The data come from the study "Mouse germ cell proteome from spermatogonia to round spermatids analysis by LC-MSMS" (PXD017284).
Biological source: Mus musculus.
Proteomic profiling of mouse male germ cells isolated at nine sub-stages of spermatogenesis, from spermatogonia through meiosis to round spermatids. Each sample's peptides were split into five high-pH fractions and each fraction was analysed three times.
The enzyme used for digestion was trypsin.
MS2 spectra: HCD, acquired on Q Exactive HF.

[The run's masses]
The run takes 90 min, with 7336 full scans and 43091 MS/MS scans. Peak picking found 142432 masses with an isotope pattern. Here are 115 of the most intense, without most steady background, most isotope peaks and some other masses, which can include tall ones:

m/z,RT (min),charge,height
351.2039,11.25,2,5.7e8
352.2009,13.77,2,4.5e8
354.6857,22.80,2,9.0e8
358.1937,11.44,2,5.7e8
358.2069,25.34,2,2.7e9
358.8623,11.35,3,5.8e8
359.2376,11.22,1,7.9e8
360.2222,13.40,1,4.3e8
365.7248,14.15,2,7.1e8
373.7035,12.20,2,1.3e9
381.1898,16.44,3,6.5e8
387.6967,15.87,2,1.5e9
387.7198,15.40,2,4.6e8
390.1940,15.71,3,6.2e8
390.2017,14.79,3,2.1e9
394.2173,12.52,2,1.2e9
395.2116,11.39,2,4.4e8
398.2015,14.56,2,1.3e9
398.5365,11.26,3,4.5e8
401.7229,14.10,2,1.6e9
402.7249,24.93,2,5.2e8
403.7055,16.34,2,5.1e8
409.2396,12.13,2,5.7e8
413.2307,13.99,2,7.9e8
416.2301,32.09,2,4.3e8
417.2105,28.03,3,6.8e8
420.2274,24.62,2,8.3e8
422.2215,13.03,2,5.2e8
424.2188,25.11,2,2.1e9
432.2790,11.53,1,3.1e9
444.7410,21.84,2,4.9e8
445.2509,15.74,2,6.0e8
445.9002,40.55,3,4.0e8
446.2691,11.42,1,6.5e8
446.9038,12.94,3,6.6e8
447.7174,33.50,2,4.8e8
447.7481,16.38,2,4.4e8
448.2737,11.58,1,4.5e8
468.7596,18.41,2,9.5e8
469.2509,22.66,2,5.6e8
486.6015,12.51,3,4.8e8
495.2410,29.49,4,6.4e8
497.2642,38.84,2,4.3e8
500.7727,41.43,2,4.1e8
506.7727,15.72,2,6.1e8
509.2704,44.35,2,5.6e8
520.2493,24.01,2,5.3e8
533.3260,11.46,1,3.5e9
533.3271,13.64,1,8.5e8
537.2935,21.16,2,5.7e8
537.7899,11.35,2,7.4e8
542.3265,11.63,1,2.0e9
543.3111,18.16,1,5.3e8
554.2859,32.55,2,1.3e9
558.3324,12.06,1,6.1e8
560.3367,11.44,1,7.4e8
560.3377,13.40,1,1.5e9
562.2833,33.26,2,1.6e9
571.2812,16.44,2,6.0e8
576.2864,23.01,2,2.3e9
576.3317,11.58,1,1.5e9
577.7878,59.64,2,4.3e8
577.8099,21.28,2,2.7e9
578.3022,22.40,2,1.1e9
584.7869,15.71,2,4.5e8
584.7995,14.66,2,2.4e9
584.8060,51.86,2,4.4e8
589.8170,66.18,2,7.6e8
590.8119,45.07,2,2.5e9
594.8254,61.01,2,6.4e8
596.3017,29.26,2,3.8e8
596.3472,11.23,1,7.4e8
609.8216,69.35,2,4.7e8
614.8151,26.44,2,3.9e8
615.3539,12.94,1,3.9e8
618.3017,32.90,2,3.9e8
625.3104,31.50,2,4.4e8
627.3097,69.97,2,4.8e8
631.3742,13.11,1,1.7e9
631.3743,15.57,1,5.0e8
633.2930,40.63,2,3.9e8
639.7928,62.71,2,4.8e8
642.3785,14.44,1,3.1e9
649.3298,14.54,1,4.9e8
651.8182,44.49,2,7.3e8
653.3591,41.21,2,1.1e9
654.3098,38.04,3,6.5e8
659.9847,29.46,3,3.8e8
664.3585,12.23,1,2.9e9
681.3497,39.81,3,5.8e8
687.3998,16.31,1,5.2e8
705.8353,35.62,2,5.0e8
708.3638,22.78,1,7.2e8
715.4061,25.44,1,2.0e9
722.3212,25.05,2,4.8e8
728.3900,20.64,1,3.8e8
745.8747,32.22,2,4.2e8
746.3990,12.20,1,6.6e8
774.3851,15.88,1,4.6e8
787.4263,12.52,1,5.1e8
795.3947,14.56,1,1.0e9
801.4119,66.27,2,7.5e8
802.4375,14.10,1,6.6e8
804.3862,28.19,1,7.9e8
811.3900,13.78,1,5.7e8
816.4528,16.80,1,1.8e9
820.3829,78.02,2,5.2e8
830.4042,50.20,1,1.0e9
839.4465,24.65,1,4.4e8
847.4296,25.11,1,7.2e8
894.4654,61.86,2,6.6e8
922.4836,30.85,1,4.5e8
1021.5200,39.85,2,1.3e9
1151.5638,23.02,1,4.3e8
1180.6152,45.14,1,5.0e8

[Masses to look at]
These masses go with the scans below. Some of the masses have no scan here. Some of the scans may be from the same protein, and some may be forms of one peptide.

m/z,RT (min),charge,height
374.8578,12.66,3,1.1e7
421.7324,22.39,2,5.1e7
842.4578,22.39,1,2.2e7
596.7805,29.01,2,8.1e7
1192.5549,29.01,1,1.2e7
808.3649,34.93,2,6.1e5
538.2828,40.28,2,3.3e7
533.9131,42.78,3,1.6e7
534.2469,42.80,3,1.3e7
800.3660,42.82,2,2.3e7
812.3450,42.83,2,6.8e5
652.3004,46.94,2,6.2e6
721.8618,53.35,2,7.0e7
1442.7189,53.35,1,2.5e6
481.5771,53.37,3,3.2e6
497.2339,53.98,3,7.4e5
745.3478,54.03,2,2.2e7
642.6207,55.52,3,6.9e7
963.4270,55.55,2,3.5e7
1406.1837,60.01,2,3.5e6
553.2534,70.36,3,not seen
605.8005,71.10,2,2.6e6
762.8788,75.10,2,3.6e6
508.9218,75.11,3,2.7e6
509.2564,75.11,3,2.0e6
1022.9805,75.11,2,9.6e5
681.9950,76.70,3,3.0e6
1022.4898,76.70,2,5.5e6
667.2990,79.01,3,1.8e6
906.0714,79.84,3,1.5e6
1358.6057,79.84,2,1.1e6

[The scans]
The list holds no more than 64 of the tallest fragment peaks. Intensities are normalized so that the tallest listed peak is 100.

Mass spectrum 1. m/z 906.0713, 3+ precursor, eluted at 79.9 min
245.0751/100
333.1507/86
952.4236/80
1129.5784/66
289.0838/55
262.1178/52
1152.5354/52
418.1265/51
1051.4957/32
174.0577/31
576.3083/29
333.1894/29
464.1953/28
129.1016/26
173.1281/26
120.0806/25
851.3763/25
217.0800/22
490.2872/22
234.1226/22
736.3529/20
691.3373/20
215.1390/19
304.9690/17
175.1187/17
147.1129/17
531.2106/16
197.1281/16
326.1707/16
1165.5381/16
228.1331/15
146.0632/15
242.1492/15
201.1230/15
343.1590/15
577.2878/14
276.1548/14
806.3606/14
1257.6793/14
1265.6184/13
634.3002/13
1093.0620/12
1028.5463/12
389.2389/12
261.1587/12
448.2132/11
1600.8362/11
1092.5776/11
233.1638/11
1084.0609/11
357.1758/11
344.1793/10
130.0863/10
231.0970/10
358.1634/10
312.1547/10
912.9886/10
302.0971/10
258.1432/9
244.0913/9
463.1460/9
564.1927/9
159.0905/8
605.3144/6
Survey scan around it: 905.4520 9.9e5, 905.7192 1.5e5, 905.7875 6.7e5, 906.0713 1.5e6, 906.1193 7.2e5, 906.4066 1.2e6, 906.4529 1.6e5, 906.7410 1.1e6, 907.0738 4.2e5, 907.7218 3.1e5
Call: NFAMIGLGC(+57.02)GEDGEITVTDMDTIEK - 99%
Source protein: Ubiquitin-like modifier-activating enzyme 1 Y (Uba1y, P31254)
Matched peaks: y(1) +K at 147.1129, y(2) +E at 276.1548, y(3) +I at 389.2389, y(4) +T at 490.2872, y(5) +D at 605.3144, y(6) +M at 736.3529, y(7) +D at 851.3763, y(8) +T at 952.4236, y(9) +V at 1051.4957, y(10) +T at 1152.5354, y(11) +I at 1265.6184, b(2) +NF at 262.1178, b(3) +A at 333.1507, b(4) +M at 464.1953, b(5) +I at 577.2878, b(6) +G at 634.3002, y(1)-18 at 129.1016, y(1)-17 at 130.0863, y(2)-18 at 258.1432, a(2) at 234.1226, int. GLG at 228.1331, int. GED at 302.0971, int. EIT-18 at 326.1707, int. EIT at 344.1793, int. TDMD at 463.1460, imm F at 120.0806

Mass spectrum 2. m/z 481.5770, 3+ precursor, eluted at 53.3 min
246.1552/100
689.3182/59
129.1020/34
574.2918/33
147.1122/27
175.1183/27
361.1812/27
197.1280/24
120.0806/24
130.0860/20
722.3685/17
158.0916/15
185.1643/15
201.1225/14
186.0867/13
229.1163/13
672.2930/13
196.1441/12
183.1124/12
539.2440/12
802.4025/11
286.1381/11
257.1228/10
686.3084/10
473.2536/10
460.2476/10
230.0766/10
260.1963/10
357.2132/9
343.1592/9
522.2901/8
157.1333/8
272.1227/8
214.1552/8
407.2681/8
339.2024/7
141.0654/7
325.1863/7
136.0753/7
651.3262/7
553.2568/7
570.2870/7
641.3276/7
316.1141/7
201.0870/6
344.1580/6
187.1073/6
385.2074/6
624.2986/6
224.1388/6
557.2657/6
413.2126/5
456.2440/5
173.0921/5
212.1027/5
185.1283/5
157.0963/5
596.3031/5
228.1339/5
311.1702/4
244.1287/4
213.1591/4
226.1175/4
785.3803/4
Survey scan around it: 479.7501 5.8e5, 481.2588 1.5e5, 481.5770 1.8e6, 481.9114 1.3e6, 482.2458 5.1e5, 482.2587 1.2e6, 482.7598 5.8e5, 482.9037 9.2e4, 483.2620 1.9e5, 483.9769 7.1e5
Call: LDGVANALDNVDAR - 99%
Source protein: Ubiquitin-like modifier-activating enzyme 1 Y (Uba1y, P31254)
Matched peaks: y(1) +R at 175.1183, y(2) +A at 246.1552, y(3) +D at 361.1812, y(4) +V at 460.2476, y(5) +N at 574.2918, y(6) +D at 689.3182, y(7) +L at 802.4025, b(2) +LD at 229.1163, b(3) +G at 286.1381, b(4) +V at 385.2074, b(5) +A at 456.2440, b(6) +N at 570.2870, b(7) +A at 641.3276, y(1)-17 at 158.0916, y(3)-17 at 344.1580, y(5)-17 at 557.2657, y(6)-17 at 672.2930, y(7)-17 at 785.3803, b(6)-17 at 553.2568, b(7)-17 at 624.2986, a(2) at 201.1225, a(4) at 357.2132, int. GV-28 at 129.1020, int. GV at 157.0963, int. AL-28 at 157.1333, int. AL at 185.1283, int. AN at 186.0867, int. GVA at 228.1339, int. DN at 230.0766, int. ANA at 257.1228, int. DGV at 272.1227, int. LDN at 343.1592

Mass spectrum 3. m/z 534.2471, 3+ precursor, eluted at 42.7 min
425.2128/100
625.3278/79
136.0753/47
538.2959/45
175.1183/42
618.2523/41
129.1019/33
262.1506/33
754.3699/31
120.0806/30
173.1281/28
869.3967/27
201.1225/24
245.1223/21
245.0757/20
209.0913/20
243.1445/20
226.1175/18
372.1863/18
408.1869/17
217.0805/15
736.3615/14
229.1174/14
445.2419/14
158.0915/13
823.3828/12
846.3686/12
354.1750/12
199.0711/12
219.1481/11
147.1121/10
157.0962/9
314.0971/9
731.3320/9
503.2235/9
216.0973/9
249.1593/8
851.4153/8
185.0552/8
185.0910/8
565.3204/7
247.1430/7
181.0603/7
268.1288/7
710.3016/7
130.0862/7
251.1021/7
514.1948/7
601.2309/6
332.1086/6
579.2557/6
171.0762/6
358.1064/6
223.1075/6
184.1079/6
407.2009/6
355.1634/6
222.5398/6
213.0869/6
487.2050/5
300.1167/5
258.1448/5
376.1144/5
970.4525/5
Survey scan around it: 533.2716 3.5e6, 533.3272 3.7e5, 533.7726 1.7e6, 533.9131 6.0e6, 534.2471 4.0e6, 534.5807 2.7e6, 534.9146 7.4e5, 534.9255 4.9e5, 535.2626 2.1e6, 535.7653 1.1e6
Call: NKEMDIDESLYSR at M+1 - 99%
Source protein: Ubiquitin-like modifier-activating enzyme 1 Y (Uba1y, P31254)
Matched peaks: y(1) +R at 175.1183, y(2) +S at 262.1506, y(3) +Y at 425.2128, y(4) +L at 538.2959, y(5) +S at 625.3278, y(6) +E at 754.3699, y(7) +D at 869.3967, b(2) +NK at 243.1445, b(3) +E at 372.1863, b(4) +M at 503.2235, b(5) +D at 618.2523, b(6) +I at 731.3320, b(7) +D at 846.3686, y(1)-17 at 158.0915, y(2)-17 at 245.1223, y(3)-18 at 407.2009, y(3)-17 at 408.1869, y(6)-18 at 736.3615, b(2)-17 at 226.1175, b(3)-18 at 354.1750, b(3)-17 at 355.1634, b(5)-17 at 601.2309, b(10)-18^2 at 579.2557, int. SL-28 at 173.1281, int. ES-18 at 199.0711, int. SL at 201.1225, int. ES at 217.0805, int. YS-28 at 223.1075, int. DI at 229.1174, int. DE at 245.0757, int. YS at 251.1021, int. KE at 258.1448, int. DES-18 at 314.0971, int. DES at 332.1086, int. EMD-18 at 358.1064, int. EMD at 376.1144, imm Y at 136.0753

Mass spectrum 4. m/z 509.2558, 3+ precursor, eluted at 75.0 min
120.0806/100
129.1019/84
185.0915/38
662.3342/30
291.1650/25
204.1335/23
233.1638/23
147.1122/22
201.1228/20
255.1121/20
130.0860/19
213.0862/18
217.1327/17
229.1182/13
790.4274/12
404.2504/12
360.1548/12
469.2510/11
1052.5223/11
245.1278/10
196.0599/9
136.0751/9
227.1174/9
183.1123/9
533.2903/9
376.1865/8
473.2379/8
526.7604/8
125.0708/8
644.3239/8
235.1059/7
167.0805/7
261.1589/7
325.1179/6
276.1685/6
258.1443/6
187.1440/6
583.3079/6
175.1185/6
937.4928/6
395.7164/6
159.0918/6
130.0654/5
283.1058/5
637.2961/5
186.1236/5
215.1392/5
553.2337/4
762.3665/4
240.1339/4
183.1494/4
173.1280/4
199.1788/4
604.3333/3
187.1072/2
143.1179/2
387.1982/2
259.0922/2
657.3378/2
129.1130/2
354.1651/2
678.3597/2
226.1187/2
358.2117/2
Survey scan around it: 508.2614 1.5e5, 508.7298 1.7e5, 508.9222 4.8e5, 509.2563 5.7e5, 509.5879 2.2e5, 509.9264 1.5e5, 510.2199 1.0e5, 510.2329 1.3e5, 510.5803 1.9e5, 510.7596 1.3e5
Call: DPFLDFKEELSGK at M+1 - 99%
Source protein: Protein shortage in chiasmata 1 ortholog (Shoc1, A2ALV5)
Matched peaks: y(1) +K at 147.1122, y(2) +G at 204.1335, y(3) +S at 291.1650, y(4) +L at 404.2504, y(5) +E at 533.2903, y(6) +E at 662.3342, y(7) +K at 790.4274, y(7)^2 at 395.7164, y(8) +F at 937.4928, y(8)^2 at 469.2510, y(9) +D at 1052.5223, y(9)^2 at 526.7604, y(10)^2 +L at 583.3079, b(2) +DP at 213.0862, b(3) +F at 360.1548, b(4) +L at 473.2379, y(1)-18 at 129.1019, y(1)-17 at 130.0860, y(2)-18 at 186.1236, y(2)-17 at 187.1072, y(5)-18^2 at 258.1443, y(6)-18 at 644.3239, a(2) at 185.0915, int. LS-28 at 173.1280, int. LS-18 at 183.1123, int. LS at 201.1228, int. PF-28 at 217.1327, int. LD at 229.1182, int. FL-28 at 233.1638, int. PF at 245.1278, int. EE at 259.0922, int. FL at 261.1589, int. FK at 276.1685, int. PFL at 358.2117, int. FLD at 376.1865, imm F at 120.0806

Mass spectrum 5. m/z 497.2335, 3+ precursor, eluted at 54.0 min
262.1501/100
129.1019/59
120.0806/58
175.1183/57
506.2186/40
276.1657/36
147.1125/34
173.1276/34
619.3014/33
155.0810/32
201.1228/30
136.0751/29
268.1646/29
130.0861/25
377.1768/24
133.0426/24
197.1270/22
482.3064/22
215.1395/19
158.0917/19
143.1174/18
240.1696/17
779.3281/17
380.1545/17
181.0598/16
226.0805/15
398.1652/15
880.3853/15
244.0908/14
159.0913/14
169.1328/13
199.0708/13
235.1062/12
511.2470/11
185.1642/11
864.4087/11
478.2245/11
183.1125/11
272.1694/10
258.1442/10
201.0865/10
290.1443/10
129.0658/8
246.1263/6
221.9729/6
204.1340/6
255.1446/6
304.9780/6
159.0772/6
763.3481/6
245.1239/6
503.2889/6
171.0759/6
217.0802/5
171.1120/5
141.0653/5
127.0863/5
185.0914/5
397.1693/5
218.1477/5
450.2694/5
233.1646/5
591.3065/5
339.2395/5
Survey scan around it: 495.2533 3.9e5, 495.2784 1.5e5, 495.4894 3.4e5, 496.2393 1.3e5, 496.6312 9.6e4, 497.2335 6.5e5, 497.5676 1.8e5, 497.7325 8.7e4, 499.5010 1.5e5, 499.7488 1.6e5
Call: ENPGIVTC(+57.02)LEDSR - 99%
Source protein: Ubiquitin-like modifier-activating enzyme 1 Y (Uba1y, P31254)
Matched peaks: y(1) +R at 175.1183, y(2) +S at 262.1501, y(3) +D at 377.1768, y(4) +E at 506.2186, y(5) +L at 619.3014, y(6) +C(+57.02) at 779.3281, y(7) +T at 880.3853, b(2) +EN at 244.0908, b(4) +PG at 398.1652, b(5) +I at 511.2470, y(1)-17 at 158.0917, y(2)-17 at 245.1239, b(2)-18 at 226.0805, b(4)-18 at 380.1545, int. PGI at 268.1646, imm C(cam) at 133.0426

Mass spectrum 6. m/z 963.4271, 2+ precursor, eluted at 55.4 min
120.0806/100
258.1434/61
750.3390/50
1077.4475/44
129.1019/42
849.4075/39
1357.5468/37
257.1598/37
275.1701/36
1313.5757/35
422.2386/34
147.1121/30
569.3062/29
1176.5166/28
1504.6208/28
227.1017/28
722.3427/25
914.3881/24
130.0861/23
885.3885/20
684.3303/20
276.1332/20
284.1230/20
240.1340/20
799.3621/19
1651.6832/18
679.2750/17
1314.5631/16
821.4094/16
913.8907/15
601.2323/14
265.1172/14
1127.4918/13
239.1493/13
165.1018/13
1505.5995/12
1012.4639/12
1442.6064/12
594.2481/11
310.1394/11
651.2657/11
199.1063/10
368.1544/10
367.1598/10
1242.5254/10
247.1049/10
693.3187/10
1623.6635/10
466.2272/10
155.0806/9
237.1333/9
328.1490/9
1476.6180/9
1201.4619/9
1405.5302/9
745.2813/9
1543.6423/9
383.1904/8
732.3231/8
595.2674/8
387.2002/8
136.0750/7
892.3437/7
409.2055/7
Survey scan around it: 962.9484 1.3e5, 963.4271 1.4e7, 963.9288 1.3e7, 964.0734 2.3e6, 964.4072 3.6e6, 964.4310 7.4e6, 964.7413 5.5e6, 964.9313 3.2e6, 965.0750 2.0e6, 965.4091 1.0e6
Call: VGPETEHVYDDDFFQK - 99%
Source protein: Ubiquitin-like modifier-activating enzyme 1 Y (Uba1y, P31254)
Matched peaks: y(1) +K at 147.1121, y(2) +Q at 275.1701, y(3) +F at 422.2386, y(4) +F at 569.3062, y(5) +D at 684.3303, y(6) +D at 799.3621, y(7) +D at 914.3881, y(8) +Y at 1077.4475, y(9) +V at 1176.5166, y(10) +H at 1313.5757, y(11) +E at 1442.6064, y(14)^2 +PET at 885.3885, y(15)^2 +G at 913.8907, b(4) at 383.1904, b(7) +TEH at 750.3390, b(8) +V at 849.4075, b(9) +Y at 1012.4639, b(10) +D at 1127.4918, b(11) +D at 1242.5254, b(12) +D at 1357.5468, b(12)^2 at 679.2750, b(13) +F at 1504.6208, b(14) +F at 1651.6832, y(1)-17 at 130.0861, y(2)-18 at 257.1598, y(2)-17 at 258.1434, b(5)-18 at 466.2272, b(6)-18 at 595.2674, b(7)-18 at 732.3231, a(2) at 129.1019, a(7) at 722.3427, a(8) at 821.4094, a(13) at 1476.6180, int. GP at 155.0806, int. PE-28 at 199.1063, int. PE at 227.1017, int. HV at 237.1333, int. FQ at 276.1332, int. GPE at 284.1230, int. PET-18 at 310.1394, int. PET at 328.1490, int. TEH at 368.1544, int. PETEH at 594.2481, int. PETEHV at 693.3187, imm F at 120.0806, imm Y at 136.0750

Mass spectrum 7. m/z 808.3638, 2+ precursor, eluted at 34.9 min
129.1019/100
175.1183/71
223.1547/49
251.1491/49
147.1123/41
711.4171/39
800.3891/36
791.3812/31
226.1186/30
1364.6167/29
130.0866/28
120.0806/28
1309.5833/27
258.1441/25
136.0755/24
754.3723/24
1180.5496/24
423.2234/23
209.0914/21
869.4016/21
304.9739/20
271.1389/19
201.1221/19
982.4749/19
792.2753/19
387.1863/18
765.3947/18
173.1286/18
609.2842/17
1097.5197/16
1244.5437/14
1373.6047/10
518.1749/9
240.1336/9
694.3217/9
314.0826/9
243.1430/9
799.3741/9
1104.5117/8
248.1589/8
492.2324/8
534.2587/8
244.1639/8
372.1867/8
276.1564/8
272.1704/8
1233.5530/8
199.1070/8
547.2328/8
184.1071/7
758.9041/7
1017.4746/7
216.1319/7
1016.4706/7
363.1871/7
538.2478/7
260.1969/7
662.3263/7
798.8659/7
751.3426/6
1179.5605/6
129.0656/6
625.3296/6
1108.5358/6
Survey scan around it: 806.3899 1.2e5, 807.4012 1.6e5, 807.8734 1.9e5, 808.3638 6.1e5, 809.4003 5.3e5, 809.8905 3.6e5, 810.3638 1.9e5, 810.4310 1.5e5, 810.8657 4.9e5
Call: NKEM(+15.99)DIDESLYSR - 99%
Source protein: Ubiquitin-like modifier-activating enzyme 1 Y (Uba1y, P31254)
Matched peaks: y(1) +R at 175.1183, y(5) at 625.3296, y(6) +E at 754.3723, y(7) +D at 869.4016, y(8) +I at 982.4749, y(9) +D at 1097.5197, y(10) +M(+15.99) at 1244.5437, y(12)^2 +KE at 751.3426, b(2) +NK at 243.1430, b(3) +E at 372.1867, y(10)-64 at 1180.5496, y(11)-64 at 1309.5833, b(2)-17 at 226.1186, imm Y at 136.0755

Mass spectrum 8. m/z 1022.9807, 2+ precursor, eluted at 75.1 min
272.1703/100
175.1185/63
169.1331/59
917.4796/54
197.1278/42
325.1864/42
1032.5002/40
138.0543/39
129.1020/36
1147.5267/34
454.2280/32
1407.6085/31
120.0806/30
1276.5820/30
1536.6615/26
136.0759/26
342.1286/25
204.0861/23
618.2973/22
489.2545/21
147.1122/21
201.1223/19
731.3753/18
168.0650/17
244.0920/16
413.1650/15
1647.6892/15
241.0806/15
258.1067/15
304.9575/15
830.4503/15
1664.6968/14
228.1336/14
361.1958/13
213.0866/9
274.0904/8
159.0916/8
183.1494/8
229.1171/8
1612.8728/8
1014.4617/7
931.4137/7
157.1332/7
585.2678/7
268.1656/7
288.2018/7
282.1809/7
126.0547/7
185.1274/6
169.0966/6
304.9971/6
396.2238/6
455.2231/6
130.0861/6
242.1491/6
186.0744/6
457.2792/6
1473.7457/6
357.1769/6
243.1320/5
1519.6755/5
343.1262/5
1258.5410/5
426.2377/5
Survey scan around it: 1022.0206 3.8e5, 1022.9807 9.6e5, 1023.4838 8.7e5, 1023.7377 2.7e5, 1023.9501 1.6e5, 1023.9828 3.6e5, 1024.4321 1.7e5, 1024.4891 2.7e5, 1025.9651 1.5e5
Call: AIPVQEMEDN(+0.98)SVLEQWR - 99%
Source protein: Protein shortage in chiasmata 1 ortholog (Shoc1, A2ALV5)
Matched peaks: y(1) +R at 175.1185, y(2) +W at 361.1958, y(3) +Q at 489.2545, y(4) +E at 618.2973, y(5) +L at 731.3753, y(6) +V at 830.4503, y(7) +S at 917.4796, y(8) +N(+0.98) at 1032.5002, y(9) +D at 1147.5267, y(10) +E at 1276.5820, y(11) +M at 1407.6085, y(12) +E at 1536.6615, y(13) +Q at 1664.6968, b(2) +AI at 185.1274, b(3) +P at 282.1809, y(13)-17 at 1647.6892, a(2) at 157.1332, parent-17^2 at 1014.4617, int. PVQ at 325.1864, int. VQE at 357.1769, int. PVQE at 454.2280, int. PVQEM at 585.2678, imm W at 159.0916

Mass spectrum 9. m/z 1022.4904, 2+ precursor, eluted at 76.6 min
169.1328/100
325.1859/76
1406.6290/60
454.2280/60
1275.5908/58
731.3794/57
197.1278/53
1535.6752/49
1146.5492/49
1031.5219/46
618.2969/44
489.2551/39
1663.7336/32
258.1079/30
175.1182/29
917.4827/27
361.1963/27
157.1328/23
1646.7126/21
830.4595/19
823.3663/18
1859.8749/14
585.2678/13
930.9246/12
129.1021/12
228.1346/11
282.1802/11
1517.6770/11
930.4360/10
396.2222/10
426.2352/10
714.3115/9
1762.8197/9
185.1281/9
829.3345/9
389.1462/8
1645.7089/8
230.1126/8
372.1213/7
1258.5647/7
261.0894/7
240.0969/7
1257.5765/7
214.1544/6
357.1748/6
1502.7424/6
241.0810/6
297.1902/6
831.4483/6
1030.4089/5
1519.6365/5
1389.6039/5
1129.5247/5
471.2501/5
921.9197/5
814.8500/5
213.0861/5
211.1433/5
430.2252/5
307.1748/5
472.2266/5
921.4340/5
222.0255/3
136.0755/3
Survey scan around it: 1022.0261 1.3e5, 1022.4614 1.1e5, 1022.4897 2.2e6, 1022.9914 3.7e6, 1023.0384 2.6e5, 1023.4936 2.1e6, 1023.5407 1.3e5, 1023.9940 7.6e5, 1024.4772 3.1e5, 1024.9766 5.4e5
Compared with scan 8, this peptide measures about 0.98 Da lighter. The peaks in common include scan 8's b(2), b(3), y(1), y(2), y(3), y(4), y(5) and y(7). Moved by the same mass: scan 8's y(8) to 1031.5219, y(9) to 1146.5492, y(10) to 1275.5908, y(11) to 1406.6290, y(12) to 1535.6752.
Call: AIPVQEMEDNSVLEQWR - 99%
Source protein: Protein shortage in chiasmata 1 ortholog (Shoc1, A2ALV5)
Matched peaks: y(1) +R at 175.1182, y(2) +W at 361.1963, y(3) +Q at 489.2551, y(4) +E at 618.2969, y(5) +L at 731.3794, y(7) +SV at 917.4827, y(8) +N at 1031.5219, y(9) +D at 1146.5492, y(10) +E at 1275.5908, y(11) +M at 1406.6290, y(12) +E at 1535.6752, y(13) +Q at 1663.7336, y(15)^2 +PV at 930.4360, b(2) +AI at 185.1281, b(3) +P at 282.1802, y(3)-17 at 472.2266, y(9)-17 at 1129.5247, y(10)-18 at 1257.5765, y(10)-17 at 1258.5647, y(11)-17 at 1389.6039, y(12)-18 at 1517.6770, y(13)-18 at 1645.7089, y(13)-17 at 1646.7126, y(13)-18^2 at 823.3663, y(15)-17^2 at 921.9197, a(2) at 157.1328, int. PV-28 at 169.1328, int. PV at 197.1278, int. IP at 211.1433, int. VQ at 228.1346, int. QE-28 at 230.1126, int. QE-18 at 240.0969, int. QE at 258.1079, int. EM at 261.0894, int. PVQ at 325.1859, int. VQE at 357.1748, int. QEM at 389.1462, int. PVQE at 454.2280, int. PVQEM at 585.2678, int. PVQEME at 714.3115

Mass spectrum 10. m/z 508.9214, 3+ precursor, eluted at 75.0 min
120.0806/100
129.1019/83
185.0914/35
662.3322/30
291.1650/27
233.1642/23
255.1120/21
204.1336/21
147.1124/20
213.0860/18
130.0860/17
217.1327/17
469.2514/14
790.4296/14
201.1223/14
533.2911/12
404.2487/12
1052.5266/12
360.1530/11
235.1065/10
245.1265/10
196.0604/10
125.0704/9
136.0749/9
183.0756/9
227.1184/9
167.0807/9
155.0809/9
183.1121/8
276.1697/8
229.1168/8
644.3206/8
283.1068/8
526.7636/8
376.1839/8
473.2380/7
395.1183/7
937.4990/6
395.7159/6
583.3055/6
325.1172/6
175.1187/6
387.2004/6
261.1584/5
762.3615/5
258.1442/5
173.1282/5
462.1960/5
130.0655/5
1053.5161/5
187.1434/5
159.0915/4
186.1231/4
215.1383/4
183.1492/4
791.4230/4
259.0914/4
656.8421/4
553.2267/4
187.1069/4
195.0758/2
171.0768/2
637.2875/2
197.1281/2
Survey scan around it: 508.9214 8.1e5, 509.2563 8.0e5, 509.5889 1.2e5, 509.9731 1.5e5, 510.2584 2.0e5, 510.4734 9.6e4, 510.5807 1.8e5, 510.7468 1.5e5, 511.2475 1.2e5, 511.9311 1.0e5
Call: DPFLDFKEELSGK - 99%
Source protein: Protein shortage in chiasmata 1 ortholog (Shoc1, A2ALV5)
Matched peaks: y(1) +K at 147.1124, y(2) +G at 204.1336, y(3) +S at 291.1650, y(4) +L at 404.2487, y(5) +E at 533.2911, y(6) +E at 662.3322, y(7) +K at 790.4296, y(7)^2 at 395.7159, y(8) +F at 937.4990, y(8)^2 at 469.2514, y(9) +D at 1052.5266, y(9)^2 at 526.7636, y(10)^2 +L at 583.3055, y(11)^2 +F at 656.8421, b(2) +DP at 213.0860, b(3) +F at 360.1530, b(4) +L at 473.2380, y(1)-18 at 129.1019, y(1)-17 at 130.0860, y(2)-18 at 186.1231, y(2)-17 at 187.1069, y(5)-18^2 at 258.1442, y(6)-18 at 644.3206, y(7)-17^2 at 387.2004, b(2)-18 at 195.0758, a(2) at 185.0914, int. LS-28 at 173.1282, int. LS-18 at 183.1121, int. LS at 201.1223, int. PF-28 at 217.1327, int. LD at 229.1168, int. FL-28 at 233.1642, int. PF at 245.1265, int. EE at 259.0914, int. FL at 261.1584, int. FK at 276.1697, int. FLD at 376.1839, imm F at 120.0806

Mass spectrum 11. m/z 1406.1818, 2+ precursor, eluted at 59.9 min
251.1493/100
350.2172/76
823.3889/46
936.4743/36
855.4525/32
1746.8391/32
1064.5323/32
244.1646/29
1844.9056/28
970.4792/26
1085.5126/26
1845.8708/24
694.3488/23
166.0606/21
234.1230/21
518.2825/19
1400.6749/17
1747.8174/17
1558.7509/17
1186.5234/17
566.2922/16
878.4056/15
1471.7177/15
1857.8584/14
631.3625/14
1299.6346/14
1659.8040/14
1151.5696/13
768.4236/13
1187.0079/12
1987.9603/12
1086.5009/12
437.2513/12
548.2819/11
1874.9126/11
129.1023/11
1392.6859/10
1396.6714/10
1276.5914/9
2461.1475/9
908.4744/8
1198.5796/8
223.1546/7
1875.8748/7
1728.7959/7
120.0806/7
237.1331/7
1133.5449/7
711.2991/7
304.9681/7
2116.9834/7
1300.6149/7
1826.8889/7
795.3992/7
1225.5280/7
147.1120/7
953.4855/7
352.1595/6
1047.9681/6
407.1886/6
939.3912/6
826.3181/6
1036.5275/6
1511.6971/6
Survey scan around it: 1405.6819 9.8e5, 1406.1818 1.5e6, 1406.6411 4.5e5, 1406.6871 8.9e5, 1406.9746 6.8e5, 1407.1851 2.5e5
Call: IHVSEQELQSTSATTIDDSHLEELK at M+1 - 99%
Source protein: Ubiquitin-like modifier-activating enzyme 1 Y (Uba1y, P31254)
Matched peaks: y(1) +K at 147.1120, y(4) +EEL at 518.2825, y(5) +L at 631.3625, y(6) +H at 768.4236, y(7) +S at 855.4525, y(8) +D at 970.4792, y(9) +D at 1085.5126, y(10) +I at 1198.5796, y(11) +T at 1299.6346, y(12) +T at 1400.6749, y(13) +A at 1471.7177, y(14) +S at 1558.7509, y(15) +T at 1659.8040, y(16) +S at 1746.8391, y(17) +Q at 1874.9126, y(18) +L at 1987.9603, y(22) at 2461.1475, b(2) +IH at 251.1493, b(3) +V at 350.2172, b(4) +S at 437.2513, b(5) +E at 566.2922, b(6) +Q at 694.3488, b(7) +E at 823.3889, b(8) +L at 936.4743, b(9) +Q at 1064.5323, b(10) +S at 1151.5696, y(1)-18 at 129.1023, y(17)-17 at 1857.8584, b(5)-18 at 548.2819, b(10)-18 at 1133.5449, b(13)-18 at 1392.6859, a(2) at 223.1546, a(7) at 795.3992, a(8) at 908.4744, parent-18^2 at 1396.6714, int. HV at 237.1331

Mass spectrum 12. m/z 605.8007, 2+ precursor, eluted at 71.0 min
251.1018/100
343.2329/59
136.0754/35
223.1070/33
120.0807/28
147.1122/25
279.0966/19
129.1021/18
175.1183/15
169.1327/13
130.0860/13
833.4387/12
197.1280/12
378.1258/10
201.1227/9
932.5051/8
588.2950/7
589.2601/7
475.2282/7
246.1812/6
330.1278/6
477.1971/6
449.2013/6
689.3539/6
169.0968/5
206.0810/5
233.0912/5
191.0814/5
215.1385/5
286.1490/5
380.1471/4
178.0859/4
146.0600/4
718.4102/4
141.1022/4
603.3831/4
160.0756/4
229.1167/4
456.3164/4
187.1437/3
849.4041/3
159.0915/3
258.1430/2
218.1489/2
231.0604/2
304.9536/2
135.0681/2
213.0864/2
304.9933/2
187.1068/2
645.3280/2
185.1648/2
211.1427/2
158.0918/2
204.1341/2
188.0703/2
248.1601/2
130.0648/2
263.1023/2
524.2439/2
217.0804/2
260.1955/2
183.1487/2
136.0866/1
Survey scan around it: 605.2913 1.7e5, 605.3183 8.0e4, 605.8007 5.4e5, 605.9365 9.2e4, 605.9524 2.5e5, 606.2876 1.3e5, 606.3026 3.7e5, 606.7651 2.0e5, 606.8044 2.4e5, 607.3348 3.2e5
Call: DYVDDFIPVK - 99%
Source protein: Protein shortage in chiasmata 1 ortholog (Shoc1, A2ALV5)
Matched peaks: y(1) +K at 147.1122, y(2) +V at 246.1812, y(3) +P at 343.2329, y(4) +I at 456.3164, y(5) +F at 603.3831, y(6) +D at 718.4102, y(7) +D at 833.4387, y(8) +V at 932.5051, b(2) +DY at 279.0966, y(1)-18 at 129.1021, y(1)-17 at 130.0860, a(2) at 251.1018, int. PV-28 at 169.1327, int. IP-28 at 183.1487, int. PV at 197.1280, int. IP at 211.1427, int. DD at 231.0604, int. DF at 263.1023, int. VDD at 330.1278, int. DDF at 378.1258, int. VDDF at 477.1971, imm F at 120.0807, imm Y at 136.0754

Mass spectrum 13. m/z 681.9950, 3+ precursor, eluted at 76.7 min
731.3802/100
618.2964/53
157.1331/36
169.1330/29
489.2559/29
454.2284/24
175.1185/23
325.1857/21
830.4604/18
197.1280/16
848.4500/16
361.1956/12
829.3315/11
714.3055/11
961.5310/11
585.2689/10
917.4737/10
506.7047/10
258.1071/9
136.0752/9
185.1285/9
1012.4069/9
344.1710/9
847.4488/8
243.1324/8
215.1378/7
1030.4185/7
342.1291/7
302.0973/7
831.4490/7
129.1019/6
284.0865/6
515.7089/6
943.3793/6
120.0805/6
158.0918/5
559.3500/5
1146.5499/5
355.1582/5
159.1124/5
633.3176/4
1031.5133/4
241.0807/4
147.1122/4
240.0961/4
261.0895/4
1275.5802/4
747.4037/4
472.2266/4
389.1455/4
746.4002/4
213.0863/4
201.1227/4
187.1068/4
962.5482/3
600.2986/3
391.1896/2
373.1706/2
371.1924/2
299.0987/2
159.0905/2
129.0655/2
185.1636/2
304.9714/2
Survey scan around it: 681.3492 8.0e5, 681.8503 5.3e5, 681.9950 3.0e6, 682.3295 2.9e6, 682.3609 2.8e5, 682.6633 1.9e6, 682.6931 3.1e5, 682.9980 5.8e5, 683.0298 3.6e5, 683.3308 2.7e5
The same neutral mass as scan 9, at another charge and at about the same time. The peaks in common include that scan's y(2), y(3), y(4), y(5), y(7), y(8), y(9) and y(10).
Call: AIPVQEMEDNSVLEQWR - 99%
Source protein: Protein shortage in chiasmata 1 ortholog (Shoc1, A2ALV5)
Matched peaks: y(1) +R at 175.1185, y(2) +W at 361.1956, y(3) +Q at 489.2559, y(4) +E at 618.2964, y(5) +L at 731.3802, y(6) +V at 830.4604, y(7) +S at 917.4737, y(8) +N at 1031.5133, y(9) +D at 1146.5499, y(10) +E at 1275.5802, b(2) +AI at 185.1285, y(1)-17 at 158.0918, y(2)-17 at 344.1710, y(3)-17 at 472.2266, a(2) at 157.1331, int. SV-28 at 159.1124, int. PV-28 at 169.1330, int. SV at 187.1068, int. PV at 197.1280, int. LE-28 at 215.1378, int. QE-18 at 240.0961, int. LE at 243.1324, int. QE at 258.1071, int. EM at 261.0895, int. PVQ at 325.1857, int. LEQ at 371.1924, int. QEM at 389.1455, int. PVQE at 454.2284, int. PVQEM at 585.2689, int. PVQEME at 714.3055, imm W at 159.0905
Further peaks fit a co-eluting peptide: EGDVLTLLESER, charge 2, m/z 680.85; its peaks: b(3) at 302.0973, y(3) at 391.1896, y(5) at 633.3176, y(6) at 746.4002, y(7) at 847.4488

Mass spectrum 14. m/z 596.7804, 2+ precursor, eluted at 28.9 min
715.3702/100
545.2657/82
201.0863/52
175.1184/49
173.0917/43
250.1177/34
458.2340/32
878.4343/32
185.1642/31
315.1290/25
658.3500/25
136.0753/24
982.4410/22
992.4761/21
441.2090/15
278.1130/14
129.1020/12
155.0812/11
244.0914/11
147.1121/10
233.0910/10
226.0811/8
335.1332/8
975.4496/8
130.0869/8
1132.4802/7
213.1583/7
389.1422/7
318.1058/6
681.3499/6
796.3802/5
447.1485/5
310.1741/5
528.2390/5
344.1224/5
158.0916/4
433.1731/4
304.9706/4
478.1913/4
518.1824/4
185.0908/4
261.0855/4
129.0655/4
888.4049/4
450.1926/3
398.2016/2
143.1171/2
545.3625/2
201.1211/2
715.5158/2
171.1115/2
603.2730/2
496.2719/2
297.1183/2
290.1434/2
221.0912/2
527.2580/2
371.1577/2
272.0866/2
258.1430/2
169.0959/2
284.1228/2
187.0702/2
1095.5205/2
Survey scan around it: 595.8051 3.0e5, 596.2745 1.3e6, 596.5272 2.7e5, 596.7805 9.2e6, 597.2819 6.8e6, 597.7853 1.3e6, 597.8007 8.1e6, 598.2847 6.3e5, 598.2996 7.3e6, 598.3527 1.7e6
Call: AENYGISPADR - 99%
Source protein: Ubiquitin-like modifier-activating enzyme 1 Y (Uba1y, P31254)
Matched peaks: y(1) +R at 175.1184, y(2) +D at 290.1434, y(4) +PA at 458.2340, y(5) +S at 545.2657, y(6) +I at 658.3500, y(7) +G at 715.3702, y(8) +Y at 878.4343, y(9) +N at 992.4761, b(2) +AE at 201.0863, b(3) +N at 315.1290, b(4) +Y at 478.1913, y(1)-17 at 158.0916, y(4)-17 at 441.2090, y(5)-18 at 527.2580, y(5)-17 at 528.2390, y(9)-17 at 975.4496, b(3)-18 at 297.1183, b(5)-17 at 518.1824, a(2) at 173.0917, int. GI-28 at 143.1171, int. PA at 169.0959, int. GI at 171.1115, int. SP at 185.0908, int. AD at 187.0702, int. IS at 201.1211, int. YG at 221.0912, int. EN-18 at 226.0811, int. EN at 244.0914, int. NY-28 at 250.1177, int. GIS at 258.1430, int. NY at 278.1130, int. PAD at 284.1228, int. NYG at 335.1332, int. SPAD at 371.1577, imm Y at 136.0753

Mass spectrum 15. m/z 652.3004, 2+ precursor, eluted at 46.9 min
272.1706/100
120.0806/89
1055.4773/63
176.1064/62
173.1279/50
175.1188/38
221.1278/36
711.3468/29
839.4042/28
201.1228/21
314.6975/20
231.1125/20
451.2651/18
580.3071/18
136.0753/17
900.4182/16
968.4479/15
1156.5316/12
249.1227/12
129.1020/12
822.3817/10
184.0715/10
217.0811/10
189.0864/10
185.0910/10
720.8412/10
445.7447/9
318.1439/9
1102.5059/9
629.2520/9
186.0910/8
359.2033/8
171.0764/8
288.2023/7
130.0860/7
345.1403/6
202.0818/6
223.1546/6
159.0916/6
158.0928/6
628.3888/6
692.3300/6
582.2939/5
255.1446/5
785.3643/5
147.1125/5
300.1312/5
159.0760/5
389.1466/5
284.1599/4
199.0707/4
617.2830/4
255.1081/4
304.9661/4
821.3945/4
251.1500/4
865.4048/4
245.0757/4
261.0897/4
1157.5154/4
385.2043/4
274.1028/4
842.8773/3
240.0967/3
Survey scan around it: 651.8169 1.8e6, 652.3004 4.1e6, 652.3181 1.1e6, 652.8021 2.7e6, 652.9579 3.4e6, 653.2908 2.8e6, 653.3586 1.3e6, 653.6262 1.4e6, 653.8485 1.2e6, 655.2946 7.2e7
Call: FTSEQMEYIR - 99%
Source protein: Tip-associated protein (Nxf2, Q4ZGD8)
Matched peaks: y(1) +R at 175.1188, y(2) +I at 288.2023, y(3) +Y at 451.2651, y(4) +E at 580.3071, y(5) +M at 711.3468, y(6) +Q at 839.4042, y(7) +E at 968.4479, y(8) +S at 1055.4773, y(9) +T at 1156.5316, b(2) +FT at 249.1227, y(1)-17 at 158.0928, y(6)-18 at 821.3945, y(6)-17 at 822.3817, b(2)-18 at 231.1125, b(3)-18 at 318.1439, a(2) at 221.1278, int. TS-18 at 171.0764, int. TS at 189.0864, int. SE-18 at 199.0707, int. SE at 217.0811, int. ME at 261.0897, int. SEQ at 345.1403, int. EQM at 389.1466, imm F at 120.0806, imm Y at 136.0753

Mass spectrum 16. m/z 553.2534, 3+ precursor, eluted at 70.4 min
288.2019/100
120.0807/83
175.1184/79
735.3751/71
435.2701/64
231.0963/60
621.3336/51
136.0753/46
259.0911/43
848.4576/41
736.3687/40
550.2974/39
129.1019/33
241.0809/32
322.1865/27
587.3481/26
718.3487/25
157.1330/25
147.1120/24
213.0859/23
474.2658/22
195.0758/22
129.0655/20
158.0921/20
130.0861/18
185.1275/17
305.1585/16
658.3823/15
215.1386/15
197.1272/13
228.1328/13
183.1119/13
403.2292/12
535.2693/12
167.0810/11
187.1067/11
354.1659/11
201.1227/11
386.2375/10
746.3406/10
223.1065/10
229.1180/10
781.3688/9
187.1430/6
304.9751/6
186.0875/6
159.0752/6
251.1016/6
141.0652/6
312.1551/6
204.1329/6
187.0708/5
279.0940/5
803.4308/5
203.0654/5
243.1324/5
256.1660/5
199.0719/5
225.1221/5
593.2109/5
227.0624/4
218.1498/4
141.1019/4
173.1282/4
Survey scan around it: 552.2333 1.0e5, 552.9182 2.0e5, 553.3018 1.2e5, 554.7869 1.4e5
Call: AGFDSDYDQALADIR at M+1 - 99%
Source protein: DNA mismatch repair protein Msh6 (Msh6, P54276)
Matched peaks: y(1) +R at 175.1184, y(2) +I at 288.2019, y(3) +D at 403.2292, y(4) +A at 474.2658, y(5) +L at 587.3481, y(6) +A at 658.3823, b(2) +AG at 129.0655, y(1)-17 at 158.0921, int. ALA at 256.1660, imm F at 120.0807, imm Y at 136.0753

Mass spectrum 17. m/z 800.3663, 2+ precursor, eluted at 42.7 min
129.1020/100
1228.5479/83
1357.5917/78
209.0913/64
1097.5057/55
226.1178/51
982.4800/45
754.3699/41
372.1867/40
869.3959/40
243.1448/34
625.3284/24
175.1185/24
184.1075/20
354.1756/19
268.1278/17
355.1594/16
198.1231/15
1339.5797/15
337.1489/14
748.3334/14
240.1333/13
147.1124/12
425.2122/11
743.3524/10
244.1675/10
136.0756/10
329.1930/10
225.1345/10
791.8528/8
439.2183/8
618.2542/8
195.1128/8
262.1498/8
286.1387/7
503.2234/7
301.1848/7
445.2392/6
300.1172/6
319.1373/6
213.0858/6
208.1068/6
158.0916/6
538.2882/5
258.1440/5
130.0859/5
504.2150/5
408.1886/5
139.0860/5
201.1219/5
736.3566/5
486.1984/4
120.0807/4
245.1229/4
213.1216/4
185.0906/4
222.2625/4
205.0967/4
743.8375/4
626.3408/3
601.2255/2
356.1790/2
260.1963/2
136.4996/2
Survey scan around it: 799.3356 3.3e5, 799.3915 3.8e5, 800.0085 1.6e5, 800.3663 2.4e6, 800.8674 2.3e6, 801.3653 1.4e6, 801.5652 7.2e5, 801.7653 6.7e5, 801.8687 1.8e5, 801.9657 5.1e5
Against scan 7, this peptide measures about 15.99 Da lighter. Shared peaks include scan 7's b(2), b(3), y(1), y(5), y(6), y(7), y(8) and y(9). Moved by the same mass, divided by the ion's charge: scan 7's y(10) to 1228.5479, y(12)^2 to 743.3524.
Call: NKEMDIDESLYSR - 99%
Source protein: Ubiquitin-like modifier-activating enzyme 1 Y (Uba1y, P31254)
Matched peaks: y(1) +R at 175.1185, y(2) +S at 262.1498, y(3) +Y at 425.2122, y(5) +SL at 625.3284, y(6) +E at 754.3699, y(7) +D at 869.3959, y(8) +I at 982.4800, y(9) +D at 1097.5057, y(10) +M at 1228.5479, y(11) +E at 1357.5917, y(12)^2 +K at 743.3524, b(2) +NK at 243.1448, b(3) +E at 372.1867, b(4) +M at 503.2234, b(5) +D at 618.2542, y(1)-17 at 158.0916, y(2)-17 at 245.1229, y(3)-17 at 408.1886, y(6)-18 at 736.3566, y(11)-18 at 1339.5797, b(2)-18 at 225.1345, b(2)-17 at 226.1178, b(3)-18 at 354.1756, b(3)-17 at 355.1594, b(4)-17 at 486.1984, b(5)-17 at 601.2255, parent-17^2 at 791.8528, int. SL at 201.1219, int. KE-18 at 240.1333, int. KE at 258.1440, imm Y at 136.0756

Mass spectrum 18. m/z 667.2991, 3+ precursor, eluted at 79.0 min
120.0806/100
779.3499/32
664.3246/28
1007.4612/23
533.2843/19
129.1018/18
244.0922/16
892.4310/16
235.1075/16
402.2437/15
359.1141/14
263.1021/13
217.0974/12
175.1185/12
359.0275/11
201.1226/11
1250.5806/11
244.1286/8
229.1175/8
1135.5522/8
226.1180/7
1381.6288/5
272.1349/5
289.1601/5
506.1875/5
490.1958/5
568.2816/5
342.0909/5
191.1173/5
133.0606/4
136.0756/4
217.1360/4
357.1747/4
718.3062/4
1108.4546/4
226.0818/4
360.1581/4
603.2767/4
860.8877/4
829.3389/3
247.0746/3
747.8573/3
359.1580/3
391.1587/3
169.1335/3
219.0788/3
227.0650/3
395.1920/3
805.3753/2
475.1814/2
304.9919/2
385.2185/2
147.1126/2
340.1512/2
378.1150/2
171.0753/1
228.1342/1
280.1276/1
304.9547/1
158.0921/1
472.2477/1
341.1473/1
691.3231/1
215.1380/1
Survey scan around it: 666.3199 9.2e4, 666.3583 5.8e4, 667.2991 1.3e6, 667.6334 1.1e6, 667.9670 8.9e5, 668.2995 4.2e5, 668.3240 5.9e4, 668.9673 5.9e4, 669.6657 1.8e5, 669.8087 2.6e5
Call: FDQDLMDKDIDMMLNR - 99%
Source protein: Tip-associated protein (Nxf2, Q4ZGD8)
Matched peaks: y(1) +R at 175.1185, y(2) +N at 289.1601, y(3) +L at 402.2437, y(4) +M at 533.2843, y(5) +M at 664.3246, y(6) +D at 779.3499, y(7) +I at 892.4310, y(8) +D at 1007.4612, y(9) +K at 1135.5522, y(9)^2 at 568.2816, y(10) +D at 1250.5806, y(11) +M at 1381.6288, y(11)^2 at 691.3231, y(12)^2 +L at 747.8573, y(13)^2 +D at 805.3753, b(2) +FD at 263.1021, b(3) +Q at 391.1587, b(4) +D at 506.1875, b(9) at 1108.4546, y(1)-17 at 158.0921, y(2)-17 at 272.1349, y(3)-17 at 385.2185, y(14)-17^2 at 860.8877, a(2) at 235.1075, int. DL-28 at 201.1226, int. MD-28 at 219.0788, int. LN at 228.1342, int. DL at 229.1175, int. DQ at 244.0922, int. DK at 244.1286, int. MD at 247.0746, int. QDL at 357.1747, int. DKD at 359.1580, int. DLM at 360.1581, int. DMM at 378.1150, int. DLMD at 475.1814, int. MDKD at 490.1958, imm F at 120.0806

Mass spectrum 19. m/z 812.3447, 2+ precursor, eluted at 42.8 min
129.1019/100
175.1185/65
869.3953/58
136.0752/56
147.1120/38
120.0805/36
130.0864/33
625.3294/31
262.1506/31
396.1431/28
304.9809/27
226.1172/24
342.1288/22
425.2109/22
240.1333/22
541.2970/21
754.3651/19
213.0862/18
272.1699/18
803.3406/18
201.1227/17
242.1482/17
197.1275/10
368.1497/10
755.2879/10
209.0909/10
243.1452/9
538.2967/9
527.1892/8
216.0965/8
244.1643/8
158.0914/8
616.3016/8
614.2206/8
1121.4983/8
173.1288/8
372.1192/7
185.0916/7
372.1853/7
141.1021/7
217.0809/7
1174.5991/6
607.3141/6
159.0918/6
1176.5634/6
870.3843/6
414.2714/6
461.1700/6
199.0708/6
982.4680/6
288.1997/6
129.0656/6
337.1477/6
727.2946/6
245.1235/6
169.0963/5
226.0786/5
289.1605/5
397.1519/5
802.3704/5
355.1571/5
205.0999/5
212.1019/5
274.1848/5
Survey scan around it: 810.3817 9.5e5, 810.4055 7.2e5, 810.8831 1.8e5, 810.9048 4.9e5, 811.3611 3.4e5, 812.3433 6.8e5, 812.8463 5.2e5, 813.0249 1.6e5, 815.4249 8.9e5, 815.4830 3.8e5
Relative to scan 17, the neutral mass is about 23.96 Da heavier. The peaks in common include scan 17's b(2), y(1), y(2), y(3), y(5), y(6), y(7) and y(8). Shifted by that mass: scan 17's b(3) to 396.1431, b(4) to 527.1892.
Call: NKEMDIDESLYSR with an aluminium ion in place of three protons (+23.958 Da); the site is not settled - 80%; KNEMDIDESLYSR + an aluminium ion in place of three protons (+23.958 Da) (site open) - 10%
Source protein: Ubiquitin-like modifier-activating enzyme 1 Y (Uba1y, P31254), if the peptide is right
Matched peaks, assuming the first: y(1) +R at 175.1185, y(2) +S at 262.1506, y(3) +Y at 425.2109, y(4) +L at 538.2967, y(5) +S at 625.3294, y(6) +E at 754.3651, y(7) +D at 869.3953, y(8) +I at 982.4680, b(2) +NK at 243.1452, b(3) +E(+23.96) at 396.1431, b(4) +M at 527.1892, b(6) +DI at 755.2879, y(1)-17 at 158.0914, y(2)-17 at 245.1235, y(5)-18 at 607.3141, b(2)-17 at 226.1172, a(3) at 368.1497, a(6) at 727.2946, parent-18^2 at 803.3406, int. SL-28 at 173.1288, int. ES-18 at 199.0708, int. SL at 201.1227, int. ES at 217.0809, imm Y at 136.0752

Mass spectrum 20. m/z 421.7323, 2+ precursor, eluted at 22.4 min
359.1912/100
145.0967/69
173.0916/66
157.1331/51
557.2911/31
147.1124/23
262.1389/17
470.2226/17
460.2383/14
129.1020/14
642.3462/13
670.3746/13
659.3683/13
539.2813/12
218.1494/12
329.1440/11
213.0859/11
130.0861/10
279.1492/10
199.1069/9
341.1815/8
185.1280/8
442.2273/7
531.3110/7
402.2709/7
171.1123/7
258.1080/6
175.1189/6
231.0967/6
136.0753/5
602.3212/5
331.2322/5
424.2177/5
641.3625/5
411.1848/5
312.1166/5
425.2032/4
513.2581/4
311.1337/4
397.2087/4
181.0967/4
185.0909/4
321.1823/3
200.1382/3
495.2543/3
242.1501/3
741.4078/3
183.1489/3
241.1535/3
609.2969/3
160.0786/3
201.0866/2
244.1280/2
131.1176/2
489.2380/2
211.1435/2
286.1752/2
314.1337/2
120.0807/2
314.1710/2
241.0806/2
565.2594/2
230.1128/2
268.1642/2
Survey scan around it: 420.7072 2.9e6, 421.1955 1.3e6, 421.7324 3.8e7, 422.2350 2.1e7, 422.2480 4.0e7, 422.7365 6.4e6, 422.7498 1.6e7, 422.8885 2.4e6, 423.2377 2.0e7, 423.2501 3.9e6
Call: TALPTPDK - 99%
Source protein: Ubiquitin-like modifier-activating enzyme 1 Y (Uba1y, P31254)
Matched peaks: y(1) +K at 147.1124, y(2) +D at 262.1389, y(3) +P at 359.1912, y(4) +T at 460.2383, y(5) +P at 557.2911, y(5)^2 at 279.1492, y(6) +L at 670.3746, y(7) +A at 741.4078, b(2) +TA at 173.0916, b(3) +L at 286.1752, y(1)-18 at 129.1020, y(1)-17 at 130.0861, y(2)-18 at 244.1280, y(3)-18 at 341.1815, y(4)-18 at 442.2273, y(5)-18 at 539.2813, b(3)-18 at 268.1642, a(2) at 145.0967, int. AL-28 at 157.1331, int. PT-28 at 171.1123, int. PT-18 at 181.0967, int. LP-28 at 183.1489, int. PD-28 at 185.0909, int. AL at 185.1280, int. PT at 199.1069, int. LP at 211.1435, int. PD at 213.0859, int. TPD at 314.1337, int. PTPD at 411.1848

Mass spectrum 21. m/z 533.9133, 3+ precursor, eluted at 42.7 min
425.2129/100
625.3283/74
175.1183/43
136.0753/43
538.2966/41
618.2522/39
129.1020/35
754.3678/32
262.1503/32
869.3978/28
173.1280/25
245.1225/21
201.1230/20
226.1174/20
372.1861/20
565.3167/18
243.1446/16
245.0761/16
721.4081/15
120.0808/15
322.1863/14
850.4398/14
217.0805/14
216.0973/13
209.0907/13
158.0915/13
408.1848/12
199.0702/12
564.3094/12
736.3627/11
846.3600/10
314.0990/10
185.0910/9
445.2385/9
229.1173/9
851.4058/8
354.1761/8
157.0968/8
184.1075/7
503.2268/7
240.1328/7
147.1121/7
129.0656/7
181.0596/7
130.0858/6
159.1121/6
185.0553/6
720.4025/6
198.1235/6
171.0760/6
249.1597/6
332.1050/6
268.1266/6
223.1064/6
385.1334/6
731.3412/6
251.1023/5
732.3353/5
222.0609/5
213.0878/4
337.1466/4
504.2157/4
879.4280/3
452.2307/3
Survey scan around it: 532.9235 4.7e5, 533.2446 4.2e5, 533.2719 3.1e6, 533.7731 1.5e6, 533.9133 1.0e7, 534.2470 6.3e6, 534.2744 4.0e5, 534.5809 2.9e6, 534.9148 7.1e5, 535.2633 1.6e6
The same neutral mass as scan 17, in a different charge state and at about the same time. Shared peaks include that scan's b(4), b(5), y(1), y(2), y(3), y(5), y(6) and y(7).
Call: NKEMDIDESLYSR - 99%
Source protein: Ubiquitin-like modifier-activating enzyme 1 Y (Uba1y, P31254)
Matched peaks: y(1) +R at 175.1183, y(2) +S at 262.1503, y(3) +Y at 425.2129, y(4) +L at 538.2966, y(5) +S at 625.3283, y(6) +E at 754.3678, y(7) +D at 869.3978, b(2) +NK at 243.1446, b(3) +E at 372.1861, b(4) +M at 503.2268, b(5) +D at 618.2522, b(6) +I at 731.3412, b(7) +D at 846.3600, y(1)-17 at 158.0915, y(2)-17 at 245.1225, y(3)-17 at 408.1848, y(6)-18 at 736.3627, b(2)-17 at 226.1174, b(3)-18 at 354.1761, int. SL-28 at 173.1280, int. ES-18 at 199.0702, int. SL at 201.1230, int. ES at 217.0805, int. YS-28 at 223.1064, int. DI at 229.1173, int. DE at 245.0761, int. YS at 251.1023, int. DES-18 at 314.0990, int. DES at 332.1050, imm Y at 136.0753

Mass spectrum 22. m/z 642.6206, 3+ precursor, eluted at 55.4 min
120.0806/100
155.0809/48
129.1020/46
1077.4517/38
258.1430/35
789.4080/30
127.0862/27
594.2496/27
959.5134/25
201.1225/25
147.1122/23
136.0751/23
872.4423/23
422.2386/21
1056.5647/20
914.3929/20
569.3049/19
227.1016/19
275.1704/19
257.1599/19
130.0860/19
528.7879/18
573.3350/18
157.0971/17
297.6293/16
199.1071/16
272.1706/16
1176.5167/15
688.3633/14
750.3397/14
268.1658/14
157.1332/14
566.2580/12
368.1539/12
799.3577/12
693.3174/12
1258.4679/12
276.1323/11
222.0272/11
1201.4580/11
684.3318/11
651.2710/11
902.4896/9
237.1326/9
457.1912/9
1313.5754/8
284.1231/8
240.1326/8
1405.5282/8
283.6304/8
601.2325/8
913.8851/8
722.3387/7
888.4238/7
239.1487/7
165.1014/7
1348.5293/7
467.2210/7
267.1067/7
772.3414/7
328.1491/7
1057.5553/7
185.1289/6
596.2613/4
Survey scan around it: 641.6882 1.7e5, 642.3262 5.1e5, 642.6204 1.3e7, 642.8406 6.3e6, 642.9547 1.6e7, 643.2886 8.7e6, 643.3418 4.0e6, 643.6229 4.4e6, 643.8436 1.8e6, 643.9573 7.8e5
Same neutral mass as scan 6, at another charge and at about the same time. Recurring here: scan 6's y(4), y(5), y(6), y(7), y(8), y(9), y(10) and y(15)^2.
Call: VGPETEHVYDDDFFQK - 99%
Source protein: Ubiquitin-like modifier-activating enzyme 1 Y (Uba1y, P31254)
Matched peaks: y(1) +K at 147.1122, y(2) +Q at 275.1704, y(3) +F at 422.2386, y(4) +F at 569.3049, y(5) +D at 684.3318, y(6) +D at 799.3577, y(7) +D at 914.3929, y(8) +Y at 1077.4517, y(9) +V at 1176.5167, y(10) +H at 1313.5754, y(12)^2 +TE at 772.3414, y(15)^2 +GPE at 913.8851, b(2) +VG at 157.0971, b(7) at 750.3397, y(1)-17 at 130.0860, y(2)-18 at 257.1599, y(2)-17 at 258.1430, a(2) at 129.1020, int. GP-28 at 127.0862, int. GP at 155.0809, int. PE-28 at 199.1071, int. PE at 227.1016, int. HV at 237.1326, int. EH at 267.1067, int. FQ at 276.1323, int. GPE at 284.1231, int. PET at 328.1491, int. TEH at 368.1539, int. PETE at 457.1912, int. TEHV at 467.2210, int. PETEH at 594.2496, int. PETEHV at 693.3174, imm F at 120.0806, imm Y at 136.0751
Further peaks fit a co-eluting peptide: DIPGLTDTTVPR, charge 2, m/z 642.84; its peaks: y(2) at 272.1706, y(5) at 573.3350, y(6) at 688.3633, y(7) at 789.4080, y(8) at 902.4896, y(9) at 959.5134, y(10) at 1056.5647

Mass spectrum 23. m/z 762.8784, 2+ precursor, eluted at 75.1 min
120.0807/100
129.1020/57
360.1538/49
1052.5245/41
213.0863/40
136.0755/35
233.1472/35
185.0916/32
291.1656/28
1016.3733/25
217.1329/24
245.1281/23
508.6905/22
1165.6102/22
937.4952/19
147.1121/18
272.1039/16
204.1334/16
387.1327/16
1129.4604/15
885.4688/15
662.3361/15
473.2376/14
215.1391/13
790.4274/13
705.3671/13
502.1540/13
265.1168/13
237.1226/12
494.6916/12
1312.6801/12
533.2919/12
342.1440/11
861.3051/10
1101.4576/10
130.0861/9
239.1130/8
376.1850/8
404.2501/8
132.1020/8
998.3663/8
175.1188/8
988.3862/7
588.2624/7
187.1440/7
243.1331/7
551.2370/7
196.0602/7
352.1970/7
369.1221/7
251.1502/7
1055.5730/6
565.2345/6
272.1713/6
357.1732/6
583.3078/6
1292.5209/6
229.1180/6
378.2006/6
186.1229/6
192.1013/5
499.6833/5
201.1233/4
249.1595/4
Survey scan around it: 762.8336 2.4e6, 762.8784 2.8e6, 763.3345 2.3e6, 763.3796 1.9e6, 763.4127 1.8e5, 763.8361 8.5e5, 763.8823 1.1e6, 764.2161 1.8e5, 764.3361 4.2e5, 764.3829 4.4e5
The same neutral mass as scan 10, at another charge and at about the same time. The peaks in common include that scan's y(3), y(4), y(5), y(6), y(7), y(8), y(9) and y(10)^2.
Call: DPFLDFKEELSGK - 99%
Source protein: Protein shortage in chiasmata 1 ortholog (Shoc1, A2ALV5)
Matched peaks: y(1) +K at 147.1121, y(2) +G at 204.1334, y(3) +S at 291.1656, y(4) +L at 404.2501, y(5) +E at 533.2919, y(6) +E at 662.3361, y(7) +K at 790.4274, y(8) +F at 937.4952, y(9) +D at 1052.5245, y(10) +L at 1165.6102, y(10)^2 at 583.3078, y(11) +F at 1312.6801, y(12)^2 +P at 705.3671, b(2) +DP at 213.0863, b(3) +F at 360.1538, b(4) +L at 473.2376, b(5) +D at 588.2624, y(1)-18 at 129.1020, y(1)-17 at 130.0861, y(2)-18 at 186.1229, b(3)-18 at 342.1440, a(2) at 185.0916, int. LS at 201.1233, int. EL-28 at 215.1391, int. PF-28 at 217.1329, int. LD at 229.1180, int. EL at 243.1331, int. PF at 245.1281, int. FLD at 376.1850, imm F at 120.0807

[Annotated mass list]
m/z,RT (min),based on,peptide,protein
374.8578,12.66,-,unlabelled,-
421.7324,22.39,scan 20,TALPTPDK,Uba1y
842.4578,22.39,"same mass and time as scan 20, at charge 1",TALPTPDK,Uba1y
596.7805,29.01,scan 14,AENYGISPADR,Uba1y
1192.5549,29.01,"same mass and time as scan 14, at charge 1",AENYGISPADR,Uba1y
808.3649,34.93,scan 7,NKEM(+15.99)DIDESLYSR,Uba1y
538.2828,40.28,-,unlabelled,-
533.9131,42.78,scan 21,NKEMDIDESLYSR,Uba1y
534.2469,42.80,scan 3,NKEMDIDESLYSR at M+1,Uba1y
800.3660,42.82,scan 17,NKEMDIDESLYSR,Uba1y
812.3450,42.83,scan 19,NKEMDIDESLYSR with an aluminium ion in place of three protons (+23.958 Da) (unlocalised) (uncertain),"Uba1y, if the peptide is right"
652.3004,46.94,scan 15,FTSEQMEYIR,Nxf2
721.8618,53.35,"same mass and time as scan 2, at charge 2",LDGVANALDNVDAR,Uba1y
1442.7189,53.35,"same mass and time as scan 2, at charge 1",LDGVANALDNVDAR,Uba1y
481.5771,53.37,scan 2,LDGVANALDNVDAR,Uba1y
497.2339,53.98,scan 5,ENPGIVTC(+57.02)LEDSR,Uba1y
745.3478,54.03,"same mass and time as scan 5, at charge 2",ENPGIVTC(+57.02)LEDSR,Uba1y
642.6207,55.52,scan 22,VGPETEHVYDDDFFQK,Uba1y
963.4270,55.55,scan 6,VGPETEHVYDDDFFQK,Uba1y
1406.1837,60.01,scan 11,IHVSEQELQSTSATTIDDSHLEELK at M+1,Uba1y
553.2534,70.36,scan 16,AGFDSDYDQALADIR at M+1,Msh6
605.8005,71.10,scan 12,DYVDDFIPVK,Shoc1
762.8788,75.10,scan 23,DPFLDFKEELSGK,Shoc1
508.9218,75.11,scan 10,DPFLDFKEELSGK,Shoc1
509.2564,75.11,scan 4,DPFLDFKEELSGK at M+1,Shoc1
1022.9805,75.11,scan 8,AIPVQEMEDN(+0.98)SVLEQWR,Shoc1
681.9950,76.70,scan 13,AIPVQEMEDNSVLEQWR,Shoc1
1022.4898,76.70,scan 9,AIPVQEMEDNSVLEQWR,Shoc1
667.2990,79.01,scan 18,FDQDLMDKDIDMMLNR,Nxf2
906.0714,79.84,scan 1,NFAMIGLGC(+57.02)GEDGEITVTDMDTIEK,Uba1y
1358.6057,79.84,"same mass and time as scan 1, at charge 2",NFAMIGLGC(+57.02)GEDGEITVTDMDTIEK,Uba1y

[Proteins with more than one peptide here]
- Scans 1, 2, 3, 5, 6, 7, 11, 14, 17, 20, 21 and 22: 8 peptides of Ubiquitin-like modifier-activating enzyme 1 Y (Uba1y, P31254). These scans cover residues 44-56, 226-238, 485-509, 551-580, 806-838 and 870-880 of its 1058 residues. Scan 19 may belong here too.
- Scans 4, 8, 9, 10, 12, 13 and 23: 3 peptides of Protein shortage in chiasmata 1 ortholog (Shoc1, A2ALV5). These scans cover residues 60-76, 124-133 and 182-194 of its 1481 residues.
- Scans 15 and 18: 2 peptides of Tip-associated protein (Nxf2, Q4ZGD8). These scans cover residues 210-219 and 240-255 of its 691 residues.